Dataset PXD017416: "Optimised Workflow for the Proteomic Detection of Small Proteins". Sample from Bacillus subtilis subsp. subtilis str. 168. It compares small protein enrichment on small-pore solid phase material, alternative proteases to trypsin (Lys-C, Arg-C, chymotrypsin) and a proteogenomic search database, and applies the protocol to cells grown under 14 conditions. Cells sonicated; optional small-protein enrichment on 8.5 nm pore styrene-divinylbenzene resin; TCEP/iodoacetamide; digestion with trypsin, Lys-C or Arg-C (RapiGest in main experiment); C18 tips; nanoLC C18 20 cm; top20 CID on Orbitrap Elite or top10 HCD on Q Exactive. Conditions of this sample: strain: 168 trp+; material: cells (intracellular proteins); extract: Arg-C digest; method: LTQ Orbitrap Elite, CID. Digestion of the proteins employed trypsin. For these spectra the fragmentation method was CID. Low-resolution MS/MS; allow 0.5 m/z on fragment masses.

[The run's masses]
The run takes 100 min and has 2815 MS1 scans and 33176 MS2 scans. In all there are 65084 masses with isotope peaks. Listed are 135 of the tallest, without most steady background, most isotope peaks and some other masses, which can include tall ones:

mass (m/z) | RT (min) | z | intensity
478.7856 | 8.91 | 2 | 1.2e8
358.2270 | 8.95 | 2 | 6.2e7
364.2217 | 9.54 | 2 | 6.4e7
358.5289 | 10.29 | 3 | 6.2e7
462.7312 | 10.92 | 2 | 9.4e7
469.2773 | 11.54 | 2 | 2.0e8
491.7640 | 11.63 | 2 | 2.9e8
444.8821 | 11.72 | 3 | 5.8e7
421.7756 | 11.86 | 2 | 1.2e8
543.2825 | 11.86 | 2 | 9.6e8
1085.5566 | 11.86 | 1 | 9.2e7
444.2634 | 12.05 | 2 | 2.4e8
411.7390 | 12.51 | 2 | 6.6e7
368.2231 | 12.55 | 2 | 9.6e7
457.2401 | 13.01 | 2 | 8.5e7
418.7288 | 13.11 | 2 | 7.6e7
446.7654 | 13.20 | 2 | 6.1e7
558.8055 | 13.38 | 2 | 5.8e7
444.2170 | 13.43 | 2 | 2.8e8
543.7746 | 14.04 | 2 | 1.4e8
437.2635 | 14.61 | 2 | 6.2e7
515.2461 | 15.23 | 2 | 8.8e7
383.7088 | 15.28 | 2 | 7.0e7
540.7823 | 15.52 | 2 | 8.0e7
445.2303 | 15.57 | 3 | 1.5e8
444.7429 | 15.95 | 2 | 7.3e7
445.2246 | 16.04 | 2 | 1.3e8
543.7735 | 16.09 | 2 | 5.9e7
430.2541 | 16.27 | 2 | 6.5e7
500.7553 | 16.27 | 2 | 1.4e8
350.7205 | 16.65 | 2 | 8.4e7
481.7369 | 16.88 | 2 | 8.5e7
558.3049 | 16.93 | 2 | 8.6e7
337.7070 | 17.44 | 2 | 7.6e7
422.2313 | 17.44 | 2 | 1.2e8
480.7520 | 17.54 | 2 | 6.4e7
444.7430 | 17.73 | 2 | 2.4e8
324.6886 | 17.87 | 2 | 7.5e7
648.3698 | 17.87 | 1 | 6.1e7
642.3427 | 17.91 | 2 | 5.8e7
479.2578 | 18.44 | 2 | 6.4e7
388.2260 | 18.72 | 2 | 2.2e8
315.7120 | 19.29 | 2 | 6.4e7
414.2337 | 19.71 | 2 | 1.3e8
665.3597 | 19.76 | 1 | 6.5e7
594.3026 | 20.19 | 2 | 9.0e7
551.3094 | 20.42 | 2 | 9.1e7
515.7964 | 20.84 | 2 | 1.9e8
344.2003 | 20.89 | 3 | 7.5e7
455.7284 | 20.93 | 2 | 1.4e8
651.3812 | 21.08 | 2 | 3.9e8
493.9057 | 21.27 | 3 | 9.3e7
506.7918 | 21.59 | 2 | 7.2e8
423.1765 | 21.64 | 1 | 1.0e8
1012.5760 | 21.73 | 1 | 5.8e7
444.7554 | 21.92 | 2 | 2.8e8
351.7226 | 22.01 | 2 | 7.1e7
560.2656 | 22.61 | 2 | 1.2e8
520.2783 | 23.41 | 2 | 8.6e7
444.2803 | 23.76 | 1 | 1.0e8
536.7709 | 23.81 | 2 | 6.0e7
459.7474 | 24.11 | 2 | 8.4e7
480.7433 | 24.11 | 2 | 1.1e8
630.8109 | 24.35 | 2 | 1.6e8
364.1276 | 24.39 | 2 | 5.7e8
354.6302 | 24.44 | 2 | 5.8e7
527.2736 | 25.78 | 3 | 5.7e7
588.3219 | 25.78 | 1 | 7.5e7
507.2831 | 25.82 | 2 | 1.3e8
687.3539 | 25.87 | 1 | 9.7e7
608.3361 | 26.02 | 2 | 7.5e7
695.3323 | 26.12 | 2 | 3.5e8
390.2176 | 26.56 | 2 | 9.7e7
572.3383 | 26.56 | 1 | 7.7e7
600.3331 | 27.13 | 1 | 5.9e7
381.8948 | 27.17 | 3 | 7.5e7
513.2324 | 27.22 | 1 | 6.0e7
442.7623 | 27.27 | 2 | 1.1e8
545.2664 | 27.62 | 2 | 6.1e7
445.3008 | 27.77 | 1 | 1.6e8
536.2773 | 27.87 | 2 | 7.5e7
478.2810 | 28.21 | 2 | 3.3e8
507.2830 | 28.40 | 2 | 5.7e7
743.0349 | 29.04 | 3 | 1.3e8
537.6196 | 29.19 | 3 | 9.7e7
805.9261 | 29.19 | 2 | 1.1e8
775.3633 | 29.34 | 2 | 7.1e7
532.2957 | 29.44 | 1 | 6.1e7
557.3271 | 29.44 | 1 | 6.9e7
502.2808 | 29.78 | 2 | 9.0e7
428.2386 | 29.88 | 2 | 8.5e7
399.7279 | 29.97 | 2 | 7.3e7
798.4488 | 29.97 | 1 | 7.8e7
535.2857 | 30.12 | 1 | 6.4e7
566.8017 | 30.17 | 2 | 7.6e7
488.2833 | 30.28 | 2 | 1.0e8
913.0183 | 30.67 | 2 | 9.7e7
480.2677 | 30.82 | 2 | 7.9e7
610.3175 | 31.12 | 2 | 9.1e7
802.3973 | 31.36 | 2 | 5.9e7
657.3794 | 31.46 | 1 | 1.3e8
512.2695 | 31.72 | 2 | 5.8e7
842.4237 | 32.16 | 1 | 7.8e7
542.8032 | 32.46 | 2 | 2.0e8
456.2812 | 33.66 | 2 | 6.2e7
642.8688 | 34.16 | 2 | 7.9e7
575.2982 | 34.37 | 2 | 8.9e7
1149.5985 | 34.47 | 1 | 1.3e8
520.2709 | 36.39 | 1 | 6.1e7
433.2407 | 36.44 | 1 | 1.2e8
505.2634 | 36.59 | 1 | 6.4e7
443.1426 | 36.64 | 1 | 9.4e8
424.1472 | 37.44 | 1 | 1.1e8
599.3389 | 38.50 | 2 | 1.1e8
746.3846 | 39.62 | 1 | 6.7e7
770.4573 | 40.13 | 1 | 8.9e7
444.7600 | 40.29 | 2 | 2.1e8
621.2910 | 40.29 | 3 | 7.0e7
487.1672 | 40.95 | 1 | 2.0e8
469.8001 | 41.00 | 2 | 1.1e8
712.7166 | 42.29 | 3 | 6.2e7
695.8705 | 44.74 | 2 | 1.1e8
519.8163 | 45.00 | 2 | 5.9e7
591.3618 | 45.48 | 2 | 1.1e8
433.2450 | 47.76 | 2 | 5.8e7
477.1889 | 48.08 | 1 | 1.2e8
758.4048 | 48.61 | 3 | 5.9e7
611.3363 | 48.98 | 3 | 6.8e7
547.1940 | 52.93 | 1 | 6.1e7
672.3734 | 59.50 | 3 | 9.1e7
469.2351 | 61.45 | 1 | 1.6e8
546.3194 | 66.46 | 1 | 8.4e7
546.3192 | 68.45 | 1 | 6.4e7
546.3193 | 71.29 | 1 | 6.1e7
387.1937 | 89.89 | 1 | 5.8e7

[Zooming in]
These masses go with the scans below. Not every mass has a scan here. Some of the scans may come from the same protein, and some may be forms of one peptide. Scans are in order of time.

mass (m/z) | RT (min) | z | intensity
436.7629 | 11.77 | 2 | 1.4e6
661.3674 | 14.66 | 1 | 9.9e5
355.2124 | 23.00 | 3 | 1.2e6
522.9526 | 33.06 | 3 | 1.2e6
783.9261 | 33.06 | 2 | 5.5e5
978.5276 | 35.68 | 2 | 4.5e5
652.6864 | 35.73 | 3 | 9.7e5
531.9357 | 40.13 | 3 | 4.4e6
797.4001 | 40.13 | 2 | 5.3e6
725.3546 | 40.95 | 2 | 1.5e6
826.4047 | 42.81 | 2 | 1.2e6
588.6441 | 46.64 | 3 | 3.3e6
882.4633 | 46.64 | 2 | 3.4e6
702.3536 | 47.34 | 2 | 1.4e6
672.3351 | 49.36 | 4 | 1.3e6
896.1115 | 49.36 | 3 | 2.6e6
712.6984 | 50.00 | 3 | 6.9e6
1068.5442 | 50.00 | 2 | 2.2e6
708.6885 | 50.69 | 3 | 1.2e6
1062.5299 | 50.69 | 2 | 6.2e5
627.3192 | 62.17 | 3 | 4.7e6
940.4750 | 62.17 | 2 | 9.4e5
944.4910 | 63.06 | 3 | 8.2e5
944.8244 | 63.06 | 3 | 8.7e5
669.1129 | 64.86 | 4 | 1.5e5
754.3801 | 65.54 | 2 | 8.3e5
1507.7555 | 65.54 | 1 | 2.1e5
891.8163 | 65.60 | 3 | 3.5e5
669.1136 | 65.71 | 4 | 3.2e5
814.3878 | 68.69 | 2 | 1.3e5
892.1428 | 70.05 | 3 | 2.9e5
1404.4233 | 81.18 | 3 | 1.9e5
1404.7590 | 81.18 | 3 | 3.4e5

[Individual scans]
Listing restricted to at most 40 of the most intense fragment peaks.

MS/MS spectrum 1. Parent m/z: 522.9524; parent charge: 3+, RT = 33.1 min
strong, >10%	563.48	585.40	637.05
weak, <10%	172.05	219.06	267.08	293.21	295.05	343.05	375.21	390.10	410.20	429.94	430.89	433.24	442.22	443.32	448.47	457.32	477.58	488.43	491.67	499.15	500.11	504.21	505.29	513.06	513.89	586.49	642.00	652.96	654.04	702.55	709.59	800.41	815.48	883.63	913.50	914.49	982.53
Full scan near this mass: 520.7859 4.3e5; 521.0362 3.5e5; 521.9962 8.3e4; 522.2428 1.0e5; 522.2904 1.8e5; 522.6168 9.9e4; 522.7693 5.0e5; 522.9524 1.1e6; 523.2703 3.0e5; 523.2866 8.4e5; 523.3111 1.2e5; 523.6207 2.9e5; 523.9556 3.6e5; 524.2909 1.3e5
Best match: YMFGGKAQVPITVR
Conf.: 99%
Explained peaks: {"267.08": "a2", "293.21": "y5(2+)", "295.05": "b2", "375.21": "y3", "488.43": "y4", "499.15": "b4", "563.48": "y11(2+)", "585.40": "y5", "586.49": "y5 iso1", "637.05": "y12(2+)", "702.55": "y13(2+)", "883.63": "y8", "982.53": "b9"}

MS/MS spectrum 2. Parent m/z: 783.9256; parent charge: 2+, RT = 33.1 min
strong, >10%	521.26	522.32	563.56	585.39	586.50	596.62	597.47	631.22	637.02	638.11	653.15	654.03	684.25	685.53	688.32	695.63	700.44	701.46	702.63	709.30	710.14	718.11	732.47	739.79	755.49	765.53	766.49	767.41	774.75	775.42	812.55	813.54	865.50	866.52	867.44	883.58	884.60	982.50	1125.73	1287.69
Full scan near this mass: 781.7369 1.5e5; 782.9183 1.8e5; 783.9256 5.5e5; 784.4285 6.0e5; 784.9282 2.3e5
Same neutral mass as scan 1, at another charge and at about the same time. Recurring here: that scan's b9, y5, y8, y11(2+) and y12(2+).
Best match: YMFGGKAQVPITVR
Conf.: 99%
Explained peaks: {"563.56": "y11(2+)", "585.39": "y5", "586.50": "y5 iso1", "637.02": "y12(2+)", "684.25": "b6", "755.49": "b7", "812.55": "y7", "813.54": "y7 iso1", "865.50": "b8-H2O or y8-H2O", "883.58": "y8", "884.60": "y8 iso1", "982.50": "b9", "1125.73": "y11"}

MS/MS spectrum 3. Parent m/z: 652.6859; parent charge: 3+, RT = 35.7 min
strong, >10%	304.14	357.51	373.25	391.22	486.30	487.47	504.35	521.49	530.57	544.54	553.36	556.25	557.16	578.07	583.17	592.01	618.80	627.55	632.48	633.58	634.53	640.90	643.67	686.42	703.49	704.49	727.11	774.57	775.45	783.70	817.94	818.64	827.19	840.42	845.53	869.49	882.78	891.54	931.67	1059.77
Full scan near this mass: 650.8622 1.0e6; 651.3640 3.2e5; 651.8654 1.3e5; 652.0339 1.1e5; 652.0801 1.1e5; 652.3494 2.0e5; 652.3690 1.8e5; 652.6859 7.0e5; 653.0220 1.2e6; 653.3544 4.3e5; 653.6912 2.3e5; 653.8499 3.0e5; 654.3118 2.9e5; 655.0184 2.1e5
Best match: AVGKQVNTALEAAAQLSER
Conf.: 99%
Explained peaks: {"304.14": "y2", "373.25": "y3-H2O", "391.22": "y3", "486.30": "y4-H2O", "504.35": "y4", "544.54": "y10(2+)", "556.25": "b11(2+)", "592.01": "b12(2+)", "627.55": "b13(2+)", "632.48": "y5", "633.58": "y5 iso1", "686.42": "y6-NH3", "703.49": "y6", "704.49": "y6 iso1", "727.11": "b15(2+)", "774.57": "y7", "775.45": "y7 iso1", "783.70": "b16(2+)", "827.19": "b17(2+)", "845.53": "y8", "869.49": "b9", "882.78": "b18-H2O(2+)", "891.54": "b18(2+)"}

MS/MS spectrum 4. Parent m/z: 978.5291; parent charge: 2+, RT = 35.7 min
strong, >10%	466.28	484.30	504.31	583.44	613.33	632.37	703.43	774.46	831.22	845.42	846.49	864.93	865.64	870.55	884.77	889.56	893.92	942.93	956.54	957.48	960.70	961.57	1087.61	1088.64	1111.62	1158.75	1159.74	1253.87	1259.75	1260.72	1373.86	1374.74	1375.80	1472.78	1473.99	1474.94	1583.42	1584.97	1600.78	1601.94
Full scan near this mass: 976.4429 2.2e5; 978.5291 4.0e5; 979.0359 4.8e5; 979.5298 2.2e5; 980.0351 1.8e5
Same neutral mass as scan 3, in a different charge state and at about the same time. The peaks in common include scan 3's y4, y5, y6, y7 and y8.
Best match: AVGKQVNTALEAAAQLSER
Conf.: 99%
Explained peaks: {"466.28": "b5-H2O", "484.30": "b5", "504.31": "y4", "583.44": "b6", "632.37": "y5", "703.43": "y6", "774.46": "y7", "845.42": "y8", "846.49": "y8 iso1", "864.93": "y16(2+)", "893.92": "y17(2+)", "942.93": "y18(2+)", "1087.61": "y10", "1088.64": "y10 iso1", "1111.62": "b11", "1158.75": "y11", "1159.74": "y11 iso1", "1253.87": "b13", "1259.75": "y12", "1260.72": "y12 iso1", "1373.86": "y13", "1374.74": "y13 iso1", "1472.78": "y14", "1600.78": "y15", "1601.94": "y15 iso1"}

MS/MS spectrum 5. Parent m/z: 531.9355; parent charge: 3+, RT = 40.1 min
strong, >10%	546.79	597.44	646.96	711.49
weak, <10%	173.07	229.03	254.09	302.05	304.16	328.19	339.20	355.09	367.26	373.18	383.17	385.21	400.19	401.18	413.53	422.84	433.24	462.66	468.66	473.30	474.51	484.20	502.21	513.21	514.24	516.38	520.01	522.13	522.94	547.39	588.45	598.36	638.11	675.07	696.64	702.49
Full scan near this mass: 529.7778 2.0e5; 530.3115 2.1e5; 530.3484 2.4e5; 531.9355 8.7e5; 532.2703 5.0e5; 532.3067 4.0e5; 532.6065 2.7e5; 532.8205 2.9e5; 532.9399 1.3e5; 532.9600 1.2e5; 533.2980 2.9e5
Best match: GDEVTFTEIKDLAR
Conf.: 90%
Explained peaks: {"173.07": "b2", "302.05": "b3", "383.17": "b4-H2O", "401.18": "b4", "422.84": "y7(2+)", "473.30": "y8(2+)", "546.79": "y9(2+)", "597.44": "y10(2+)", "646.96": "y11(2+)", "675.07": "b12(2+)", "711.49": "y12(2+)"}

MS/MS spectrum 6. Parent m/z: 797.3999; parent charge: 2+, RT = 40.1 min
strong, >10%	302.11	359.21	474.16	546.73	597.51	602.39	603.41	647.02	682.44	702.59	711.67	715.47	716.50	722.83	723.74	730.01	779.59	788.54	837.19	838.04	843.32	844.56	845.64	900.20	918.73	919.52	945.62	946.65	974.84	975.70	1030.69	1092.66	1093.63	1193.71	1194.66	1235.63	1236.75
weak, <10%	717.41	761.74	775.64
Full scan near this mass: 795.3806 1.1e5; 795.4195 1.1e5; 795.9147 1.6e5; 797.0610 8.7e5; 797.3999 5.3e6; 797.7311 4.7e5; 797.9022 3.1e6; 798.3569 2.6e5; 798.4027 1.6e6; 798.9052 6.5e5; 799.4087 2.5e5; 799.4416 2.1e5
The same neutral mass as scan 5, at another charge and at about the same time. Shared peaks include that scan's b3, y10(2+), y11(2+) and y12(2+).
Best match: GDEVTFTEIKDLAR
Conf.: 90%
Explained peaks: {"302.11": "b3", "359.21": "y3", "597.51": "y10(2+)", "602.39": "y5", "603.41": "y5 iso1", "647.02": "y11(2+)", "702.59": "y12-H2O(2+)", "711.67": "y12(2+)", "715.47": "y6", "716.50": "y6 iso1", "788.54": "p-H2O(2+)", "844.56": "y7", "845.64": "y7 iso1", "945.62": "y8", "946.65": "y8 iso1", "1092.66": "y9", "1093.63": "y9 iso1", "1193.71": "y10", "1194.66": "y10 iso1", "1235.63": "b11", "1236.75": "b11 iso1"}

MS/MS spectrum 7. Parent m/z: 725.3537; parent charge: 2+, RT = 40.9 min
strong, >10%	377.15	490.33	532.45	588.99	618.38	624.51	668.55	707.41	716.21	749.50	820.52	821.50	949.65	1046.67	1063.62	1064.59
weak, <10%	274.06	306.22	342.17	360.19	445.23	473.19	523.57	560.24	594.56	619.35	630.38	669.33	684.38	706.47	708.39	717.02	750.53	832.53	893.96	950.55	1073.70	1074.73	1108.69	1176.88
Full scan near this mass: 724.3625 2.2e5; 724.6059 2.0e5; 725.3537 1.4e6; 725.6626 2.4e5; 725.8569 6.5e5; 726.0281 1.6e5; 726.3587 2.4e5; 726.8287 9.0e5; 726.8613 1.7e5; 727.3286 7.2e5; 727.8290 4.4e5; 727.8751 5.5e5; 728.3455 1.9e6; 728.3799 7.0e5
Best match: SDAINEAMKLAMR
Conf.: 90%
Explained peaks: {"274.06": "b3", "306.22": "y2", "360.19": "y3-NH3", "377.15": "y3", "490.33": "y4", "532.45": "y9(2+)", "588.99": "y10(2+)", "618.38": "y5", "619.35": "y5 iso1", "624.51": "y11(2+)", "630.38": "b6", "684.38": "b7-NH3", "716.21": "p-H2O(2+)", "749.50": "y6", "750.53": "y6 iso1", "820.52": "y7", "821.50": "y7 iso1", "832.53": "b8", "949.65": "y8", "950.55": "y8 iso1", "1046.67": "y9-NH3", "1063.62": "y9", "1064.59": "y9 iso1", "1073.70": "b10", "1074.73": "b10 iso1"}

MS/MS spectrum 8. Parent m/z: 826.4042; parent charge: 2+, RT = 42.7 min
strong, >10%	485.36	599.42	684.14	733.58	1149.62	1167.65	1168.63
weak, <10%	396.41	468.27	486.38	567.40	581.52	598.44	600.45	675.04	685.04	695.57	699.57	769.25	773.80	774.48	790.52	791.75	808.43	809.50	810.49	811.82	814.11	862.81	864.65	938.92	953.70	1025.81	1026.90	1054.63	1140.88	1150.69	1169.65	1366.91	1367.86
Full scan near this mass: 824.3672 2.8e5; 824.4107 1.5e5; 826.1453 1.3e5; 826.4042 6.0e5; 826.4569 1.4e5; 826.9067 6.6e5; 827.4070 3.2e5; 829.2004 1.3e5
Best match: GEVPEDYYTIPLGKA
Conf.: 90%
Explained peaks: {"485.36": "y5", "486.38": "y5 iso1", "581.52": "y6-NH3", "598.44": "y6", "599.42": "a6", "684.14": "y12(2+)", "699.57": "y7", "733.58": "y13(2+)", "790.52": "b7", "862.81": "y8", "953.70": "b8", "1025.81": "y9", "1026.90": "y9 iso1", "1054.63": "b9", "1140.88": "y10", "1149.62": "b10-H2O", "1150.69": "b10-H2O iso1", "1167.65": "b10", "1168.63": "b10 iso1", "1366.91": "y12", "1367.86": "y12 iso1"}

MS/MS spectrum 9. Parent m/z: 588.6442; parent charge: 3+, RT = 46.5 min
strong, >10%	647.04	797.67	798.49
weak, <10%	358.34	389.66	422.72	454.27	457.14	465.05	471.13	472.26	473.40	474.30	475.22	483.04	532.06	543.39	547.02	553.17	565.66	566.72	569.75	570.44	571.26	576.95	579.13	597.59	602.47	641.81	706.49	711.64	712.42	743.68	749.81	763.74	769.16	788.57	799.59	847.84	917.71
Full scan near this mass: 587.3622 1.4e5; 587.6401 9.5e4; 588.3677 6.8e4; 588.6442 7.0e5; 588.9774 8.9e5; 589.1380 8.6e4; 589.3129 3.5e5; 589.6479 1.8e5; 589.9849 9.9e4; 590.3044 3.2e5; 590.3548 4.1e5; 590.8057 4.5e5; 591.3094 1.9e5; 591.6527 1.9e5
Relative to scan 6, the neutral mass is about 170.13 Da heavier. Shared peaks include scan 6's y10(2+), y11(2+) and y12(2+).
Best match: GLGDEVTFTEIKDLAR
Conf.: 99%
Explained peaks: {"473.40": "y8(2+)", "547.02": "y9(2+)", "553.17": "b6-H2O", "569.75": "y15(3+)", "571.26": "b6", "597.59": "y10(2+)", "647.04": "y11(2+)", "711.64": "y12(2+)", "769.16": "y13(2+)", "788.57": "y14-H2O(2+)", "797.67": "y14(2+)"}

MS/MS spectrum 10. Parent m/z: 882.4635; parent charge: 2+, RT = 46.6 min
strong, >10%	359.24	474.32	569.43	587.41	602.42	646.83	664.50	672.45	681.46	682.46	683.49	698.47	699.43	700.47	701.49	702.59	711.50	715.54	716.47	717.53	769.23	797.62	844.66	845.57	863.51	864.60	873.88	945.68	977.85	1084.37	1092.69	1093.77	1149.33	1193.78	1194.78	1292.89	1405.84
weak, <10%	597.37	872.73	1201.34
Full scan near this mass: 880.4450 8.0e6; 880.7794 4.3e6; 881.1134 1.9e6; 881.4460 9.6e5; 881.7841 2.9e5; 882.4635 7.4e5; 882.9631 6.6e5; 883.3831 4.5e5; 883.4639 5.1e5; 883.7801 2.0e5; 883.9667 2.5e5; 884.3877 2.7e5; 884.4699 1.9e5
Same neutral mass as scan 9, at another charge and at about the same time. The peaks in common include scan 9's y10(2+), y12(2+), y13(2+) and y14(2+).
Best match: GLGDEVTFTEIKDLAR
Conf.: 99%
Explained peaks: {"359.24": "y3", "474.32": "y4", "597.37": "y10(2+)", "602.42": "y5", "672.45": "b7", "698.47": "y6-NH3", "711.50": "y12(2+)", "715.54": "y6", "769.23": "y13(2+)", "797.62": "y14(2+)", "844.66": "y7", "845.57": "y7 iso1", "873.88": "p-H2O(2+)", "945.68": "y8", "1092.69": "y9", "1093.77": "y9 iso1", "1193.78": "y10", "1194.78": "y10 iso1", "1292.89": "y11", "1405.84": "b13"}

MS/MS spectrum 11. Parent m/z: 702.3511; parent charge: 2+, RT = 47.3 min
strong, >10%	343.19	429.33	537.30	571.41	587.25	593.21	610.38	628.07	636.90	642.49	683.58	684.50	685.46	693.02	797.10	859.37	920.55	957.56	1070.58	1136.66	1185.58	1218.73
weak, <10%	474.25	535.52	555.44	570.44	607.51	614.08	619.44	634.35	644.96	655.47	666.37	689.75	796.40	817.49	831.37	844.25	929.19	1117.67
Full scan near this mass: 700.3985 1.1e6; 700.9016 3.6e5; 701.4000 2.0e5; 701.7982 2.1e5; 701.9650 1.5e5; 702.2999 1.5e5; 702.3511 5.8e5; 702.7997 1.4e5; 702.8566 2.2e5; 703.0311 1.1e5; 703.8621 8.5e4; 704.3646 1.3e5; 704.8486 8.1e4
Best match: NATDNAKELIDSL
Conf.: 99%
Explained peaks: {"429.33": "y4-H2O", "587.25": "b6", "636.90": "b12(2+)", "693.02": "p-H2O(2+)", "817.49": "y7", "844.25": "b8", "957.56": "b9", "1070.58": "b10", "1117.67": "y10", "1185.58": "b11", "1218.73": "y11"}

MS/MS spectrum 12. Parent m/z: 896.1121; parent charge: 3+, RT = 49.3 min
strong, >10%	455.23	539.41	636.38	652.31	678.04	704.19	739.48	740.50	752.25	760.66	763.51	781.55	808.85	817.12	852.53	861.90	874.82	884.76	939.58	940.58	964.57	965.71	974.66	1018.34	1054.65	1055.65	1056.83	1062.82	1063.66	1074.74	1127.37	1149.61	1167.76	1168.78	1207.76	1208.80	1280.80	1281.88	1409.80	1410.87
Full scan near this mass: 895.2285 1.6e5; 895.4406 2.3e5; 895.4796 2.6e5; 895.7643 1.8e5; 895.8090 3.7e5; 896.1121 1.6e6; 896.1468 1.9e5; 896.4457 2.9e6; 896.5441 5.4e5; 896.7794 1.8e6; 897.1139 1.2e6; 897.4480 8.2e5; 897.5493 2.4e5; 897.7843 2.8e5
Best match: MTAMKNATDNAKELIDSLSLSYNR
Conf.: 99%
Explained peaks: {"539.41": "y4", "652.31": "y5", "704.19": "b13(2+)", "739.48": "y6", "740.50": "y6 iso1", "760.66": "b14(2+) or y13-H2O(2+)", "817.12": "b15(2+)", "852.53": "y7", "861.90": "y15(2+)", "874.82": "b16(2+)", "939.58": "y8", "940.58": "y8 iso1", "964.57": "b9", "965.71": "b18-H2O(2+)", "974.66": "b18(2+)", "1018.34": "b19(2+)", "1054.65": "y9", "1055.65": "y9 iso1", "1062.82": "y19(2+)", "1074.74": "b20(2+)", "1149.61": "b11", "1167.76": "y10", "1168.78": "y10 iso1", "1280.80": "y11", "1281.88": "y11 iso1", "1409.80": "y12", "1410.87": "y12 iso1"}

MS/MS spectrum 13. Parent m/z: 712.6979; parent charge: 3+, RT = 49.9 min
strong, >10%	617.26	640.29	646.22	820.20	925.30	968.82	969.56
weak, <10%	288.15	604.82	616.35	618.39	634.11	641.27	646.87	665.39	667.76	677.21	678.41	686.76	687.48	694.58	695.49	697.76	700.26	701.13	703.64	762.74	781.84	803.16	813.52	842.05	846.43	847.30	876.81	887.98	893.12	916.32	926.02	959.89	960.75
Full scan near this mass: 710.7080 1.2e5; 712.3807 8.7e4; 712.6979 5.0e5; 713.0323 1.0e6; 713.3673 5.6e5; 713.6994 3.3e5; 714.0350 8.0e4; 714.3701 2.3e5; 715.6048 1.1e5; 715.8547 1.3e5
Best match: SLSPLDEDAIFTSLEKTNR
Conf.: 99%
Explained peaks: {"288.15": "b3", "604.82": "y10(2+)", "617.26": "y16(3+)", "640.29": "y11(2+)", "646.22": "y17(3+)", "820.20": "y14(2+)", "876.81": "y15(2+)", "925.30": "y16(2+)", "968.82": "y17(2+)"}

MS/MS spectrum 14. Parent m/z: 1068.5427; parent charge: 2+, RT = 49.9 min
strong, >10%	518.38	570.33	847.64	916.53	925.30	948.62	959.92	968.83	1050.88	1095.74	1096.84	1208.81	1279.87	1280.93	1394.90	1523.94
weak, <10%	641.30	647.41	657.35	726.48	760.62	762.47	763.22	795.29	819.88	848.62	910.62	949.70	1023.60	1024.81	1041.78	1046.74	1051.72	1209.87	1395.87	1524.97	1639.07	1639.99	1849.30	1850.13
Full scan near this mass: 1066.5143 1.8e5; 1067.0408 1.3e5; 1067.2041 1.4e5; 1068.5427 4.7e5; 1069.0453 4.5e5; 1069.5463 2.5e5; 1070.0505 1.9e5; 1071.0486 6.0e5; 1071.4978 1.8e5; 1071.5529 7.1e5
Best match: SLSPLDEDAIFTSLEKTNR
Conf.: 99%
Explained peaks: {"518.38": "y4", "647.41": "y5", "760.62": "y6", "762.47": "y13(2+)", "847.64": "y7", "848.62": "y7 iso1", "910.62": "b9-H2O", "925.30": "y16(2+)", "948.62": "y8", "949.70": "y8 iso1", "959.92": "y17-H2O(2+)", "968.83": "y17(2+)", "1023.60": "b10-H2O", "1041.78": "b10", "1095.74": "y9", "1096.84": "y9 iso1", "1208.81": "y10", "1209.87": "y10 iso1", "1279.87": "y11", "1280.93": "y11 iso1", "1394.90": "y12", "1395.87": "y12 iso1", "1523.94": "y13", "1524.97": "y13 iso1", "1639.07": "y14", "1639.99": "y14 iso1"}

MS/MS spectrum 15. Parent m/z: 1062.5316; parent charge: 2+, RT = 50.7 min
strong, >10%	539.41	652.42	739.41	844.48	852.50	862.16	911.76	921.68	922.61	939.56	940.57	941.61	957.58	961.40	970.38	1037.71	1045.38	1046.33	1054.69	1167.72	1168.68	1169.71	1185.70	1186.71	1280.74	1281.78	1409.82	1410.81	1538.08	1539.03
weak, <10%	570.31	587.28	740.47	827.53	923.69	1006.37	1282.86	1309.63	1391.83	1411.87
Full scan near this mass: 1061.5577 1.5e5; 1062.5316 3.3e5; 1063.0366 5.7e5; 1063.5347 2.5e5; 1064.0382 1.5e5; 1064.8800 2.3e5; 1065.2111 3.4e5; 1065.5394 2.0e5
Against scan 12, the neutral mass is about 562.27 Da lighter. The peaks in common include that scan's y6, y7, y8, y9, y10, y11, y12 and y15(2+). Moved by the same mass: scan 12's b11 to 587.28 (b6 here).
Best match: NATDNAKELIDSLSLSYNR
Conf.: 99%
Explained peaks: {"539.41": "y4", "570.31": "b6-NH3", "587.28": "b6", "652.42": "y5", "739.41": "y6", "740.47": "y6 iso1", "827.53": "b8-NH3", "844.48": "b8", "852.50": "y7", "862.16": "y15(2+)", "921.68": "y8-H2O", "939.56": "y8", "940.57": "y8 iso1", "957.58": "b9", "970.38": "y17(2+)", "1054.69": "y9", "1167.72": "y10", "1185.70": "b11", "1186.71": "b11 iso1", "1280.74": "y11", "1281.78": "y11 iso1", "1391.83": "y12-H2O", "1409.82": "y12", "1410.81": "y12 iso1"}

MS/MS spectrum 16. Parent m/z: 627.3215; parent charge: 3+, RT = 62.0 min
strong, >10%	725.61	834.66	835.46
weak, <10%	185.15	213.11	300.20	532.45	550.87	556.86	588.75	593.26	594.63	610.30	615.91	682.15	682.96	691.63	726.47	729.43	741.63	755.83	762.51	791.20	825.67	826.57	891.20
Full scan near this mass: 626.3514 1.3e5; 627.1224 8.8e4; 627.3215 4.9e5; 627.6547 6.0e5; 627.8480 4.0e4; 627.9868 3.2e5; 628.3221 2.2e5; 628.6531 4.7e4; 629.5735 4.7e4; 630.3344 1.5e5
Best match: VISMSDAINEAMKLAMR
Conf.: 90%
Explained peaks: {"213.11": "b2", "682.15": "y12(2+)", "725.61": "y13(2+)", "791.20": "y14(2+)", "834.66": "y15(2+)", "891.20": "y16(2+)"}

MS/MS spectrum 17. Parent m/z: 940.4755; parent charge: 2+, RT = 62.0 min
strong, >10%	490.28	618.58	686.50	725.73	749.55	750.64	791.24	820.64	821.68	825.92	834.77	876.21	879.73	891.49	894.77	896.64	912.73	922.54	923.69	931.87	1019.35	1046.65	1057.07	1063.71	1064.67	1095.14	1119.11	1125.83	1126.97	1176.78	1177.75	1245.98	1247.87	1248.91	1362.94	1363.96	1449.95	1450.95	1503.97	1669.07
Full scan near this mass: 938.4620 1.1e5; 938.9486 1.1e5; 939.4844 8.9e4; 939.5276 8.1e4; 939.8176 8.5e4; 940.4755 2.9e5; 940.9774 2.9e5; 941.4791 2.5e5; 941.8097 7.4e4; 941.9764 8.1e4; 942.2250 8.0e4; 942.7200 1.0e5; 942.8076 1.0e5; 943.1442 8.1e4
Same neutral mass as scan 16, in a different charge state and at about the same time. Recurring here: that scan's y13(2+), y14(2+) and y15(2+).
Best match: VISMSDAINEAMKLAMR
Conf.: 99%
Explained peaks: {"618.58": "y5", "686.50": "b7-H2O", "725.73": "y13(2+)", "749.55": "y6", "750.64": "y6 iso1", "791.24": "y14(2+)", "820.64": "y7", "821.68": "y7 iso1", "834.77": "y15(2+)", "931.87": "p-H2O(2+)", "1046.65": "y9-NH3", "1063.71": "y9", "1064.67": "y9 iso1", "1176.78": "y10", "1177.75": "y10 iso1", "1247.87": "y11", "1248.91": "y11 iso1", "1362.94": "y12", "1363.96": "y12 iso1", "1449.95": "y13", "1503.97": "b14"}

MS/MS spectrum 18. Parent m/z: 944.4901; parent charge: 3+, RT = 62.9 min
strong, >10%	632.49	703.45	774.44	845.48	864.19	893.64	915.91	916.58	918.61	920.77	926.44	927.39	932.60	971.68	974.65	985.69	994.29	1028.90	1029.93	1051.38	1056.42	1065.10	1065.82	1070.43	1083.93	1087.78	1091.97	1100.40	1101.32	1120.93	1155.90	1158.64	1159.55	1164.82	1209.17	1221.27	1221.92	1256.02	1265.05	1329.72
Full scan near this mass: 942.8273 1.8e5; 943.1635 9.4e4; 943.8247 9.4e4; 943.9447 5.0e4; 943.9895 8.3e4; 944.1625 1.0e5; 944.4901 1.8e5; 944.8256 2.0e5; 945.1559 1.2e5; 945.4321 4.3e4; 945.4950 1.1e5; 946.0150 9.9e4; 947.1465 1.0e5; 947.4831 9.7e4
Against scan 4, this peptide measures about 875.40 Da heavier. Shared peaks include scan 4's y5, y6, y7, y8, y10, y11 and y17(2+).
Best match: EGNDVTLFAVGKQVNTALEAAAQLSER
Conf.: 90%
Explained peaks: {"632.49": "y5", "703.45": "y6", "774.44": "y7", "845.48": "y8", "864.19": "b17-H2O(2+)", "893.64": "y17(2+)", "920.77": "b18-H2O(2+)", "974.65": "y9", "994.29": "b19(2+)", "1029.93": "b20(2+)", "1065.10": "b21(2+)", "1087.78": "y10", "1158.64": "y11", "1159.55": "y22(2+)", "1164.82": "b23(2+)", "1221.27": "b24(2+)", "1256.02": "b25-H2O(2+)", "1265.05": "b25(2+)"}

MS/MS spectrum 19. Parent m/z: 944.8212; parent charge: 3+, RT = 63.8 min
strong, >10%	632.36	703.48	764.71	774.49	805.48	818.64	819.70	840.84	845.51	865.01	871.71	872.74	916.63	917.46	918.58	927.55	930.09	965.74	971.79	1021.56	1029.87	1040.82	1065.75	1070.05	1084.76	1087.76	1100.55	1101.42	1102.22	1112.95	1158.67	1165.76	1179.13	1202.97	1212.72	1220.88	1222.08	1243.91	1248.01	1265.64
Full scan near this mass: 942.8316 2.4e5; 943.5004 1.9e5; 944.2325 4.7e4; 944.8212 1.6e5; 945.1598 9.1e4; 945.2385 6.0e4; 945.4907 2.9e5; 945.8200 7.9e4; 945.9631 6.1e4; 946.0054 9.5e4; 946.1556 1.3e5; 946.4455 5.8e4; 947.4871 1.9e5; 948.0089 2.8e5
Best match: EGNDVTLFAVGKQVNTALEAAAQLSER with an M+1 precursor
Conf.: 55%
Close rivals: EGN[+0.9840]DVTLFAVGKQVNTALEAAAQLSER - 15%; EGNDVTLFAVGKQ[+0.9840]VNTALEAAAQLSER - 10%; EGNDVTLFAVGKQVN[+0.9840]TALEAAAQLSER - 5%
Explained peaks (first sequence): {"632.36": "y5", "703.48": "y6", "774.49": "y7", "845.51": "y8", "865.01": "y16(2+)", "1029.87": "b20(2+)", "1087.76": "y10", "1100.55": "b22(2+)", "1158.67": "y11"}

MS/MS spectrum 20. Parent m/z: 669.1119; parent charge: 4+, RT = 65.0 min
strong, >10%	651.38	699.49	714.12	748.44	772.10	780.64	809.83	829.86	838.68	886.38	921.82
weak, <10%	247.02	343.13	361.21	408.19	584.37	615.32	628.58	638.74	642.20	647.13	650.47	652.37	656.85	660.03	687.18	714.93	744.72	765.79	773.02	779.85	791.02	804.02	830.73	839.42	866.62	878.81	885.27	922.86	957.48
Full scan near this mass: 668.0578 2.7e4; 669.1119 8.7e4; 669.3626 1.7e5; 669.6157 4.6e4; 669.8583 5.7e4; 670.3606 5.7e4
Best match: C[+57.0215]SIATDIAALVADKGFDLLDAPIKR
Conf.: 50%
Close rivals: C[+57.0215]SIATDIAAIVADKGFDLLDAPIKR - 50%
Explained peaks (first sequence): {"343.13": "b3-H2O", "361.21": "b3", "584.37": "y5", "651.38": "b13(2+)", "687.18": "y12(2+)", "699.49": "y6", "744.72": "y13(2+)", "748.44": "y21(3+)", "772.10": "y22(3+)", "779.85": "y14(2+)", "809.83": "y23(3+)", "829.86": "y15(2+)", "838.68": "y24(3+)", "886.38": "y16(2+) or b9-NH3", "921.82": "y17(2+)", "957.48": "y18(2+)"}

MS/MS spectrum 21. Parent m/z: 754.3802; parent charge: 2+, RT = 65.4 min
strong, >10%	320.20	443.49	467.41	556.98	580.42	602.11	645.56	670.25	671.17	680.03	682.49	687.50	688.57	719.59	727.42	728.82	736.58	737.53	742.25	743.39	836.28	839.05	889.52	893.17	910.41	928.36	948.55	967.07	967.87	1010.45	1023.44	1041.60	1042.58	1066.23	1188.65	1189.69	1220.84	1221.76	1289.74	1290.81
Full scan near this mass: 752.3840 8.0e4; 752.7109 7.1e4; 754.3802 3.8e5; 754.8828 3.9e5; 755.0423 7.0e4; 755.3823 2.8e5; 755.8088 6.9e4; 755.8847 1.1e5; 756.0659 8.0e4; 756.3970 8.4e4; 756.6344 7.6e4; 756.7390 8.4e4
Compared with scan 14, this peptide measures about 628.32 Da lighter. Shared peaks include scan 14's b10. Moved by the same mass: that scan's y8 to 320.20 (y3 here), y9 to 467.41 (y4 here), y10 to 580.42 (y5 here), y14 to 1010.45 (y9 here).
Best match: SLSPLDEDAIFTSL
Conf.: 99%
Explained peaks: {"320.20": "y3", "467.41": "y4", "580.42": "y5", "742.25": "b7", "910.41": "b9-H2O", "928.36": "b9", "1010.45": "y9", "1023.44": "b10-H2O", "1041.60": "b10", "1042.58": "b10 iso1", "1188.65": "b11", "1189.69": "b11 iso1", "1220.84": "y11", "1221.76": "y11 iso1", "1289.74": "b12"}

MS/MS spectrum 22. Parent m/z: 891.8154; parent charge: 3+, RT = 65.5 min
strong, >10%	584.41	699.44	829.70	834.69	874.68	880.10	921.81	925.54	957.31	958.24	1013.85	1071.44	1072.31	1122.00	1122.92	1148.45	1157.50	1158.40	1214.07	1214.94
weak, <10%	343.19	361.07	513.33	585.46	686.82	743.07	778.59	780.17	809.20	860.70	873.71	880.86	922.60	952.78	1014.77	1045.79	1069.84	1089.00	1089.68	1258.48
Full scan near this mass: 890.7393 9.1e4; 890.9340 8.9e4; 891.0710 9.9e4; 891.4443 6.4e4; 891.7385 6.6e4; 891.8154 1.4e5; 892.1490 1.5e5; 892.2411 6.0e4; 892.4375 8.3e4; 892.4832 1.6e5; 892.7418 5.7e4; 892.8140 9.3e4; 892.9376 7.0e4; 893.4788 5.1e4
Best match: C[+57.0215]SIATDIAALVADKGFDLLDAPIKR
Conf.: 50%
Close rivals: C[+57.0215]SIATDIAAIVADKGFDLLDAPIKR - 50%
Explained peaks (first sequence): {"343.19": "b3-H2O", "361.07": "b3", "513.33": "y4", "584.41": "y5", "585.46": "y5 iso1", "686.82": "y12(2+)", "699.44": "y6", "780.17": "y14(2+)", "829.70": "y15(2+)", "921.81": "y17(2+)", "925.54": "y8", "957.31": "y18(2+)", "1013.85": "y19(2+)", "1045.79": "b20(2+)", "1071.44": "y20(2+)", "1122.00": "y21(2+)", "1157.50": "y22(2+)", "1214.07": "y23(2+)"}

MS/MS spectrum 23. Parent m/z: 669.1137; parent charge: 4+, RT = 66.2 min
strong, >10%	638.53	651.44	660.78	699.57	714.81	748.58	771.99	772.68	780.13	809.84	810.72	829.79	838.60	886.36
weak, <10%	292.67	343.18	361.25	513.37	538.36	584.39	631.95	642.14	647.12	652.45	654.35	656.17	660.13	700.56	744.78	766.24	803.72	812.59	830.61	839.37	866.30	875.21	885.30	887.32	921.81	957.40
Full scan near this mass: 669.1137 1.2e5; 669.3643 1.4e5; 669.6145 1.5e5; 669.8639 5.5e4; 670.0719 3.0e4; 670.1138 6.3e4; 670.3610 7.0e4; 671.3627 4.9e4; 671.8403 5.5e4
Best match: C[+57.0215]SIATDIAALVADKGFDLLDAPIKR
Conf.: 50%
Close rivals: C[+57.0215]SIATDIAAIVADKGFDLLDAPIKR - 50%
Explained peaks (first sequence): {"292.67": "y5(2+)", "343.18": "b3-H2O", "361.25": "b3", "513.37": "y4", "584.39": "y5", "638.53": "y18(3+)", "651.44": "b13(2+)", "699.57": "y6", "700.56": "y6 iso1", "748.58": "y21(3+)", "771.99": "y22(3+)", "780.13": "y14(2+)", "809.84": "y23(3+)", "812.59": "y7", "829.79": "y15(2+)", "838.60": "y24(3+)", "875.21": "b17(2+)", "886.36": "y16(2+)", "921.81": "y17(2+)", "957.40": "y18(2+)"}

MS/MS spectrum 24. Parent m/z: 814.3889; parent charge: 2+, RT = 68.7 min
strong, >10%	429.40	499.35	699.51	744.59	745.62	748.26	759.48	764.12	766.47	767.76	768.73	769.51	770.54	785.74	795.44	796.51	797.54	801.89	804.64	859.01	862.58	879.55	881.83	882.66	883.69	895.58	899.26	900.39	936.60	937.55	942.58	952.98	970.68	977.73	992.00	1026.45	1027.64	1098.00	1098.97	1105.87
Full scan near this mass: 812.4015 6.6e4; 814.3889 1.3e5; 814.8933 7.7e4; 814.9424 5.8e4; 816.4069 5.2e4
Best match: QTIQMFIDGAFDEL
Conf.: 55%
Explained peaks: {"766.47": "y7", "862.58": "b7", "879.55": "y8", "977.73": "b8", "1026.45": "y9", "1027.64": "y9 iso1"}

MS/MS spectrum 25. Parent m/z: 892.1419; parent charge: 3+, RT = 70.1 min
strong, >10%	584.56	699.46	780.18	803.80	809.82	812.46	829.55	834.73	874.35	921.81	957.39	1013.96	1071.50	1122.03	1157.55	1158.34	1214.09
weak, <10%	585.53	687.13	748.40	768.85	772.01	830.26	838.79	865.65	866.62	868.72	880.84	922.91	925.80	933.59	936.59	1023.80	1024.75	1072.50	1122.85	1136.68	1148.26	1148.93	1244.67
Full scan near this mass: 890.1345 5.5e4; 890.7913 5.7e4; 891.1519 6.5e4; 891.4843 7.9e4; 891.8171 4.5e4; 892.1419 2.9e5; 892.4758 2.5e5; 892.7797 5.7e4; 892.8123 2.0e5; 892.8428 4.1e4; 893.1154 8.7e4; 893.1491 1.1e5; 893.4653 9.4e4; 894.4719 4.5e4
Best match: C[+57.0215]SIATDIAALVADKGFDLLDAPIKR with an M+1 precursor
Conf.: 50%
Close rivals: C[+57.0215]SIATDIAAIVADKGFDLLDAPIKR with an M+1 precursor - 50%
Explained peaks (first sequence): {"584.56": "y5", "585.53": "y5 iso1", "687.13": "y12(2+)", "699.46": "y6", "748.40": "y21(3+)", "780.18": "y14(2+)", "809.82": "y23(3+)", "812.46": "y7", "829.55": "y15(2+)", "838.79": "y24(3+)", "921.81": "y17(2+)", "925.80": "y8", "957.39": "y18(2+)", "1013.96": "y19(2+)", "1071.50": "y20(2+)", "1122.03": "y21(2+)", "1148.26": "y22-H2O(2+)", "1157.55": "y22(2+)", "1214.09": "y23(2+)", "1244.67": "y11"}

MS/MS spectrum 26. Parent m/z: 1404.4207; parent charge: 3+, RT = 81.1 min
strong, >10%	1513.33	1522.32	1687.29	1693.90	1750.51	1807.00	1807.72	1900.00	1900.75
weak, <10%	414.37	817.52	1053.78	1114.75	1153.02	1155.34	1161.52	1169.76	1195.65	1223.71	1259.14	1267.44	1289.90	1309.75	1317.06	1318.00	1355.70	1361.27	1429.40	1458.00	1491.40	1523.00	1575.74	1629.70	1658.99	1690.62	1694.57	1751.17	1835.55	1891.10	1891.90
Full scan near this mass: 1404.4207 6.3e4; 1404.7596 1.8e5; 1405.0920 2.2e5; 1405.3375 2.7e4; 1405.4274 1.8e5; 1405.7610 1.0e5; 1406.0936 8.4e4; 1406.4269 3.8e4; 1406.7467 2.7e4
Best match: ITAPHTPVPFSPVLEDQYLPTPDKIVSVTLELLGEPALN
Conf.: 60%
Explained peaks: {"414.37": "y4", "817.52": "b8", "1053.78": "y20(2+) or b19(2+)", "1153.02": "b21(2+)", "1169.76": "y11", "1259.14": "b23(2+)", "1309.75": "y36(3+)", "1355.70": "y13", "1458.00": "b14", "1575.74": "y29(2+)", "1900.00": "b35(2+)"}

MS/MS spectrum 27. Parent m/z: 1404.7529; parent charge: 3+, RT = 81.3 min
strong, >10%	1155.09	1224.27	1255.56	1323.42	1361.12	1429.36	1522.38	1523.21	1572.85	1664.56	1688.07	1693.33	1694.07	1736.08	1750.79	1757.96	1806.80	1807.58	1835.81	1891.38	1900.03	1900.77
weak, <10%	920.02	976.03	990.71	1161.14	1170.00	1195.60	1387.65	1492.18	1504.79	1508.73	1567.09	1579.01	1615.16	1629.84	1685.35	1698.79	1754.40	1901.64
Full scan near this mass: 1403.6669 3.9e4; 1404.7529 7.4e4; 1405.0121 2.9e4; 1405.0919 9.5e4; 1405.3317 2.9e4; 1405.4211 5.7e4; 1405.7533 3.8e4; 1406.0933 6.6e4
Best match: ITAPHTPVPFSPVLEDQ[+0.9840]YLPTPDKIVSVTLELLGEPALN
Conf.: 55%
Explained peaks: {"1224.27": "b34(3+)", "1323.42": "b24(2+)", "1361.12": "b38(3+) or y38-H2O(3+)", "1429.36": "b26(2+)", "1522.38": "b28(2+)", "1572.85": "b29(2+)", "1629.84": "b30(2+)", "1694.07": "b31(2+)", "1698.79": "y31(2+)", "1750.79": "b32(2+)", "1806.80": "b33(2+)", "1835.81": "b34(2+)", "1900.03": "b35(2+)"}

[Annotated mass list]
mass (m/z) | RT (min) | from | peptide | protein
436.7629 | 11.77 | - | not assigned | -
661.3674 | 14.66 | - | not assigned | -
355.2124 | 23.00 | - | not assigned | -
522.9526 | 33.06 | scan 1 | YMFGGKAQVPITVR | acoB
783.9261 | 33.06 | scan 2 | YMFGGKAQVPITVR | acoB
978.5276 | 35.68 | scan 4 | AVGKQVNTALEAAAQLSER | acoB
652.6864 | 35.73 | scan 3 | AVGKQVNTALEAAAQLSER | acoB
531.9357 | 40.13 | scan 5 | GDEVTFTEIKDLAR | atpG
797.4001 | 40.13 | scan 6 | GDEVTFTEIKDLAR | atpG
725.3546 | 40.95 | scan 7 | SDAINEAMKLAMR | acoB
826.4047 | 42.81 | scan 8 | GEVPEDYYTIPLGKA | acoB
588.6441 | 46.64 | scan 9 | GLGDEVTFTEIKDLAR | atpG
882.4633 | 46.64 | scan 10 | GLGDEVTFTEIKDLAR | atpG
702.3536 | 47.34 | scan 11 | NATDNAKELIDSL | atpG
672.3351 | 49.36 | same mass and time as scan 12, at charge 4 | MTAMKNATDNAKELIDSLSLSYNR | atpG
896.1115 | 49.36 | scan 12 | MTAMKNATDNAKELIDSLSLSYNR | atpG
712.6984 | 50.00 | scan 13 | SLSPLDEDAIFTSLEKTNR | acoB
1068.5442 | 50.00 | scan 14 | SLSPLDEDAIFTSLEKTNR | acoB
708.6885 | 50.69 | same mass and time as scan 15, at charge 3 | NATDNAKELIDSLSLSYNR | atpG
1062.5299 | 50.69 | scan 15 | NATDNAKELIDSLSLSYNR | atpG
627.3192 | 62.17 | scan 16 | VISMSDAINEAMKLAMR | acoB
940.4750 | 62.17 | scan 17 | VISMSDAINEAMKLAMR | acoB
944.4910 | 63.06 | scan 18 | EGNDVTLFAVGKQVNTALEAAAQLSER | acoB
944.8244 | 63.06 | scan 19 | EGNDVTLFAVGKQVNTALEAAAQLSER with an M+1 precursor (modification uncertain) | acoB
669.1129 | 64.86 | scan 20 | C[+57.0215]SIATDIAALVADKGFDLLDAPIKR (I or L uncertain) | acoB
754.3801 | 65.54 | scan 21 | SLSPLDEDAIFTSL | acoB
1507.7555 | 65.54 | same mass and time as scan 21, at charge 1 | SLSPLDEDAIFTSL | acoB
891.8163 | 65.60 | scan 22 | C[+57.0215]SIATDIAALVADKGFDLLDAPIKR (I or L uncertain) | acoB
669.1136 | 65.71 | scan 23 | C[+57.0215]SIATDIAALVADKGFDLLDAPIKR (I or L uncertain) | acoB
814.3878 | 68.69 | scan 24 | QTIQMFIDGAFDEL (uncertain) | atpG, if the peptide is right
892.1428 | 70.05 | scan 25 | C[+57.0215]SIATDIAALVADKGFDLLDAPIKR with an M+1 precursor (I or L uncertain) | acoB
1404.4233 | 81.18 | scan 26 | ITAPHTPVPFSPVLEDQYLPTPDKIVSVTLELLGEPALN (uncertain) | acoB, if the peptide is right
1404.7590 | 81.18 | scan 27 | ITAPHTPVPFSPVLEDQ[+0.9840]YLPTPDKIVSVTLELLGEPALN (uncertain) | acoB, if the peptide is right

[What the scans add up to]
- Scans 1, 2, 3, 4, 7, 8, 13, 14, 16, 17, 18, 19, 20, 21, 22, 23 and 25: 9 peptides of Acetoin:2,6-dichlorophenolindophenol oxidoreductase subunit beta (acoB, O34591). These scans cover residues 4-20, 116-129, 194-208, 213-239, 250-268 and 279-303 of its 342 residues. Scans 26 and 27 may belong here too.
- Scans 5, 6, 9, 10, 11, 12 and 15: 5 peptides of ATP synthase gamma chain (atpG, P37810). These scans cover residues 139-154 and 243-266 of its 287 residues. Scan 24 may belong here too.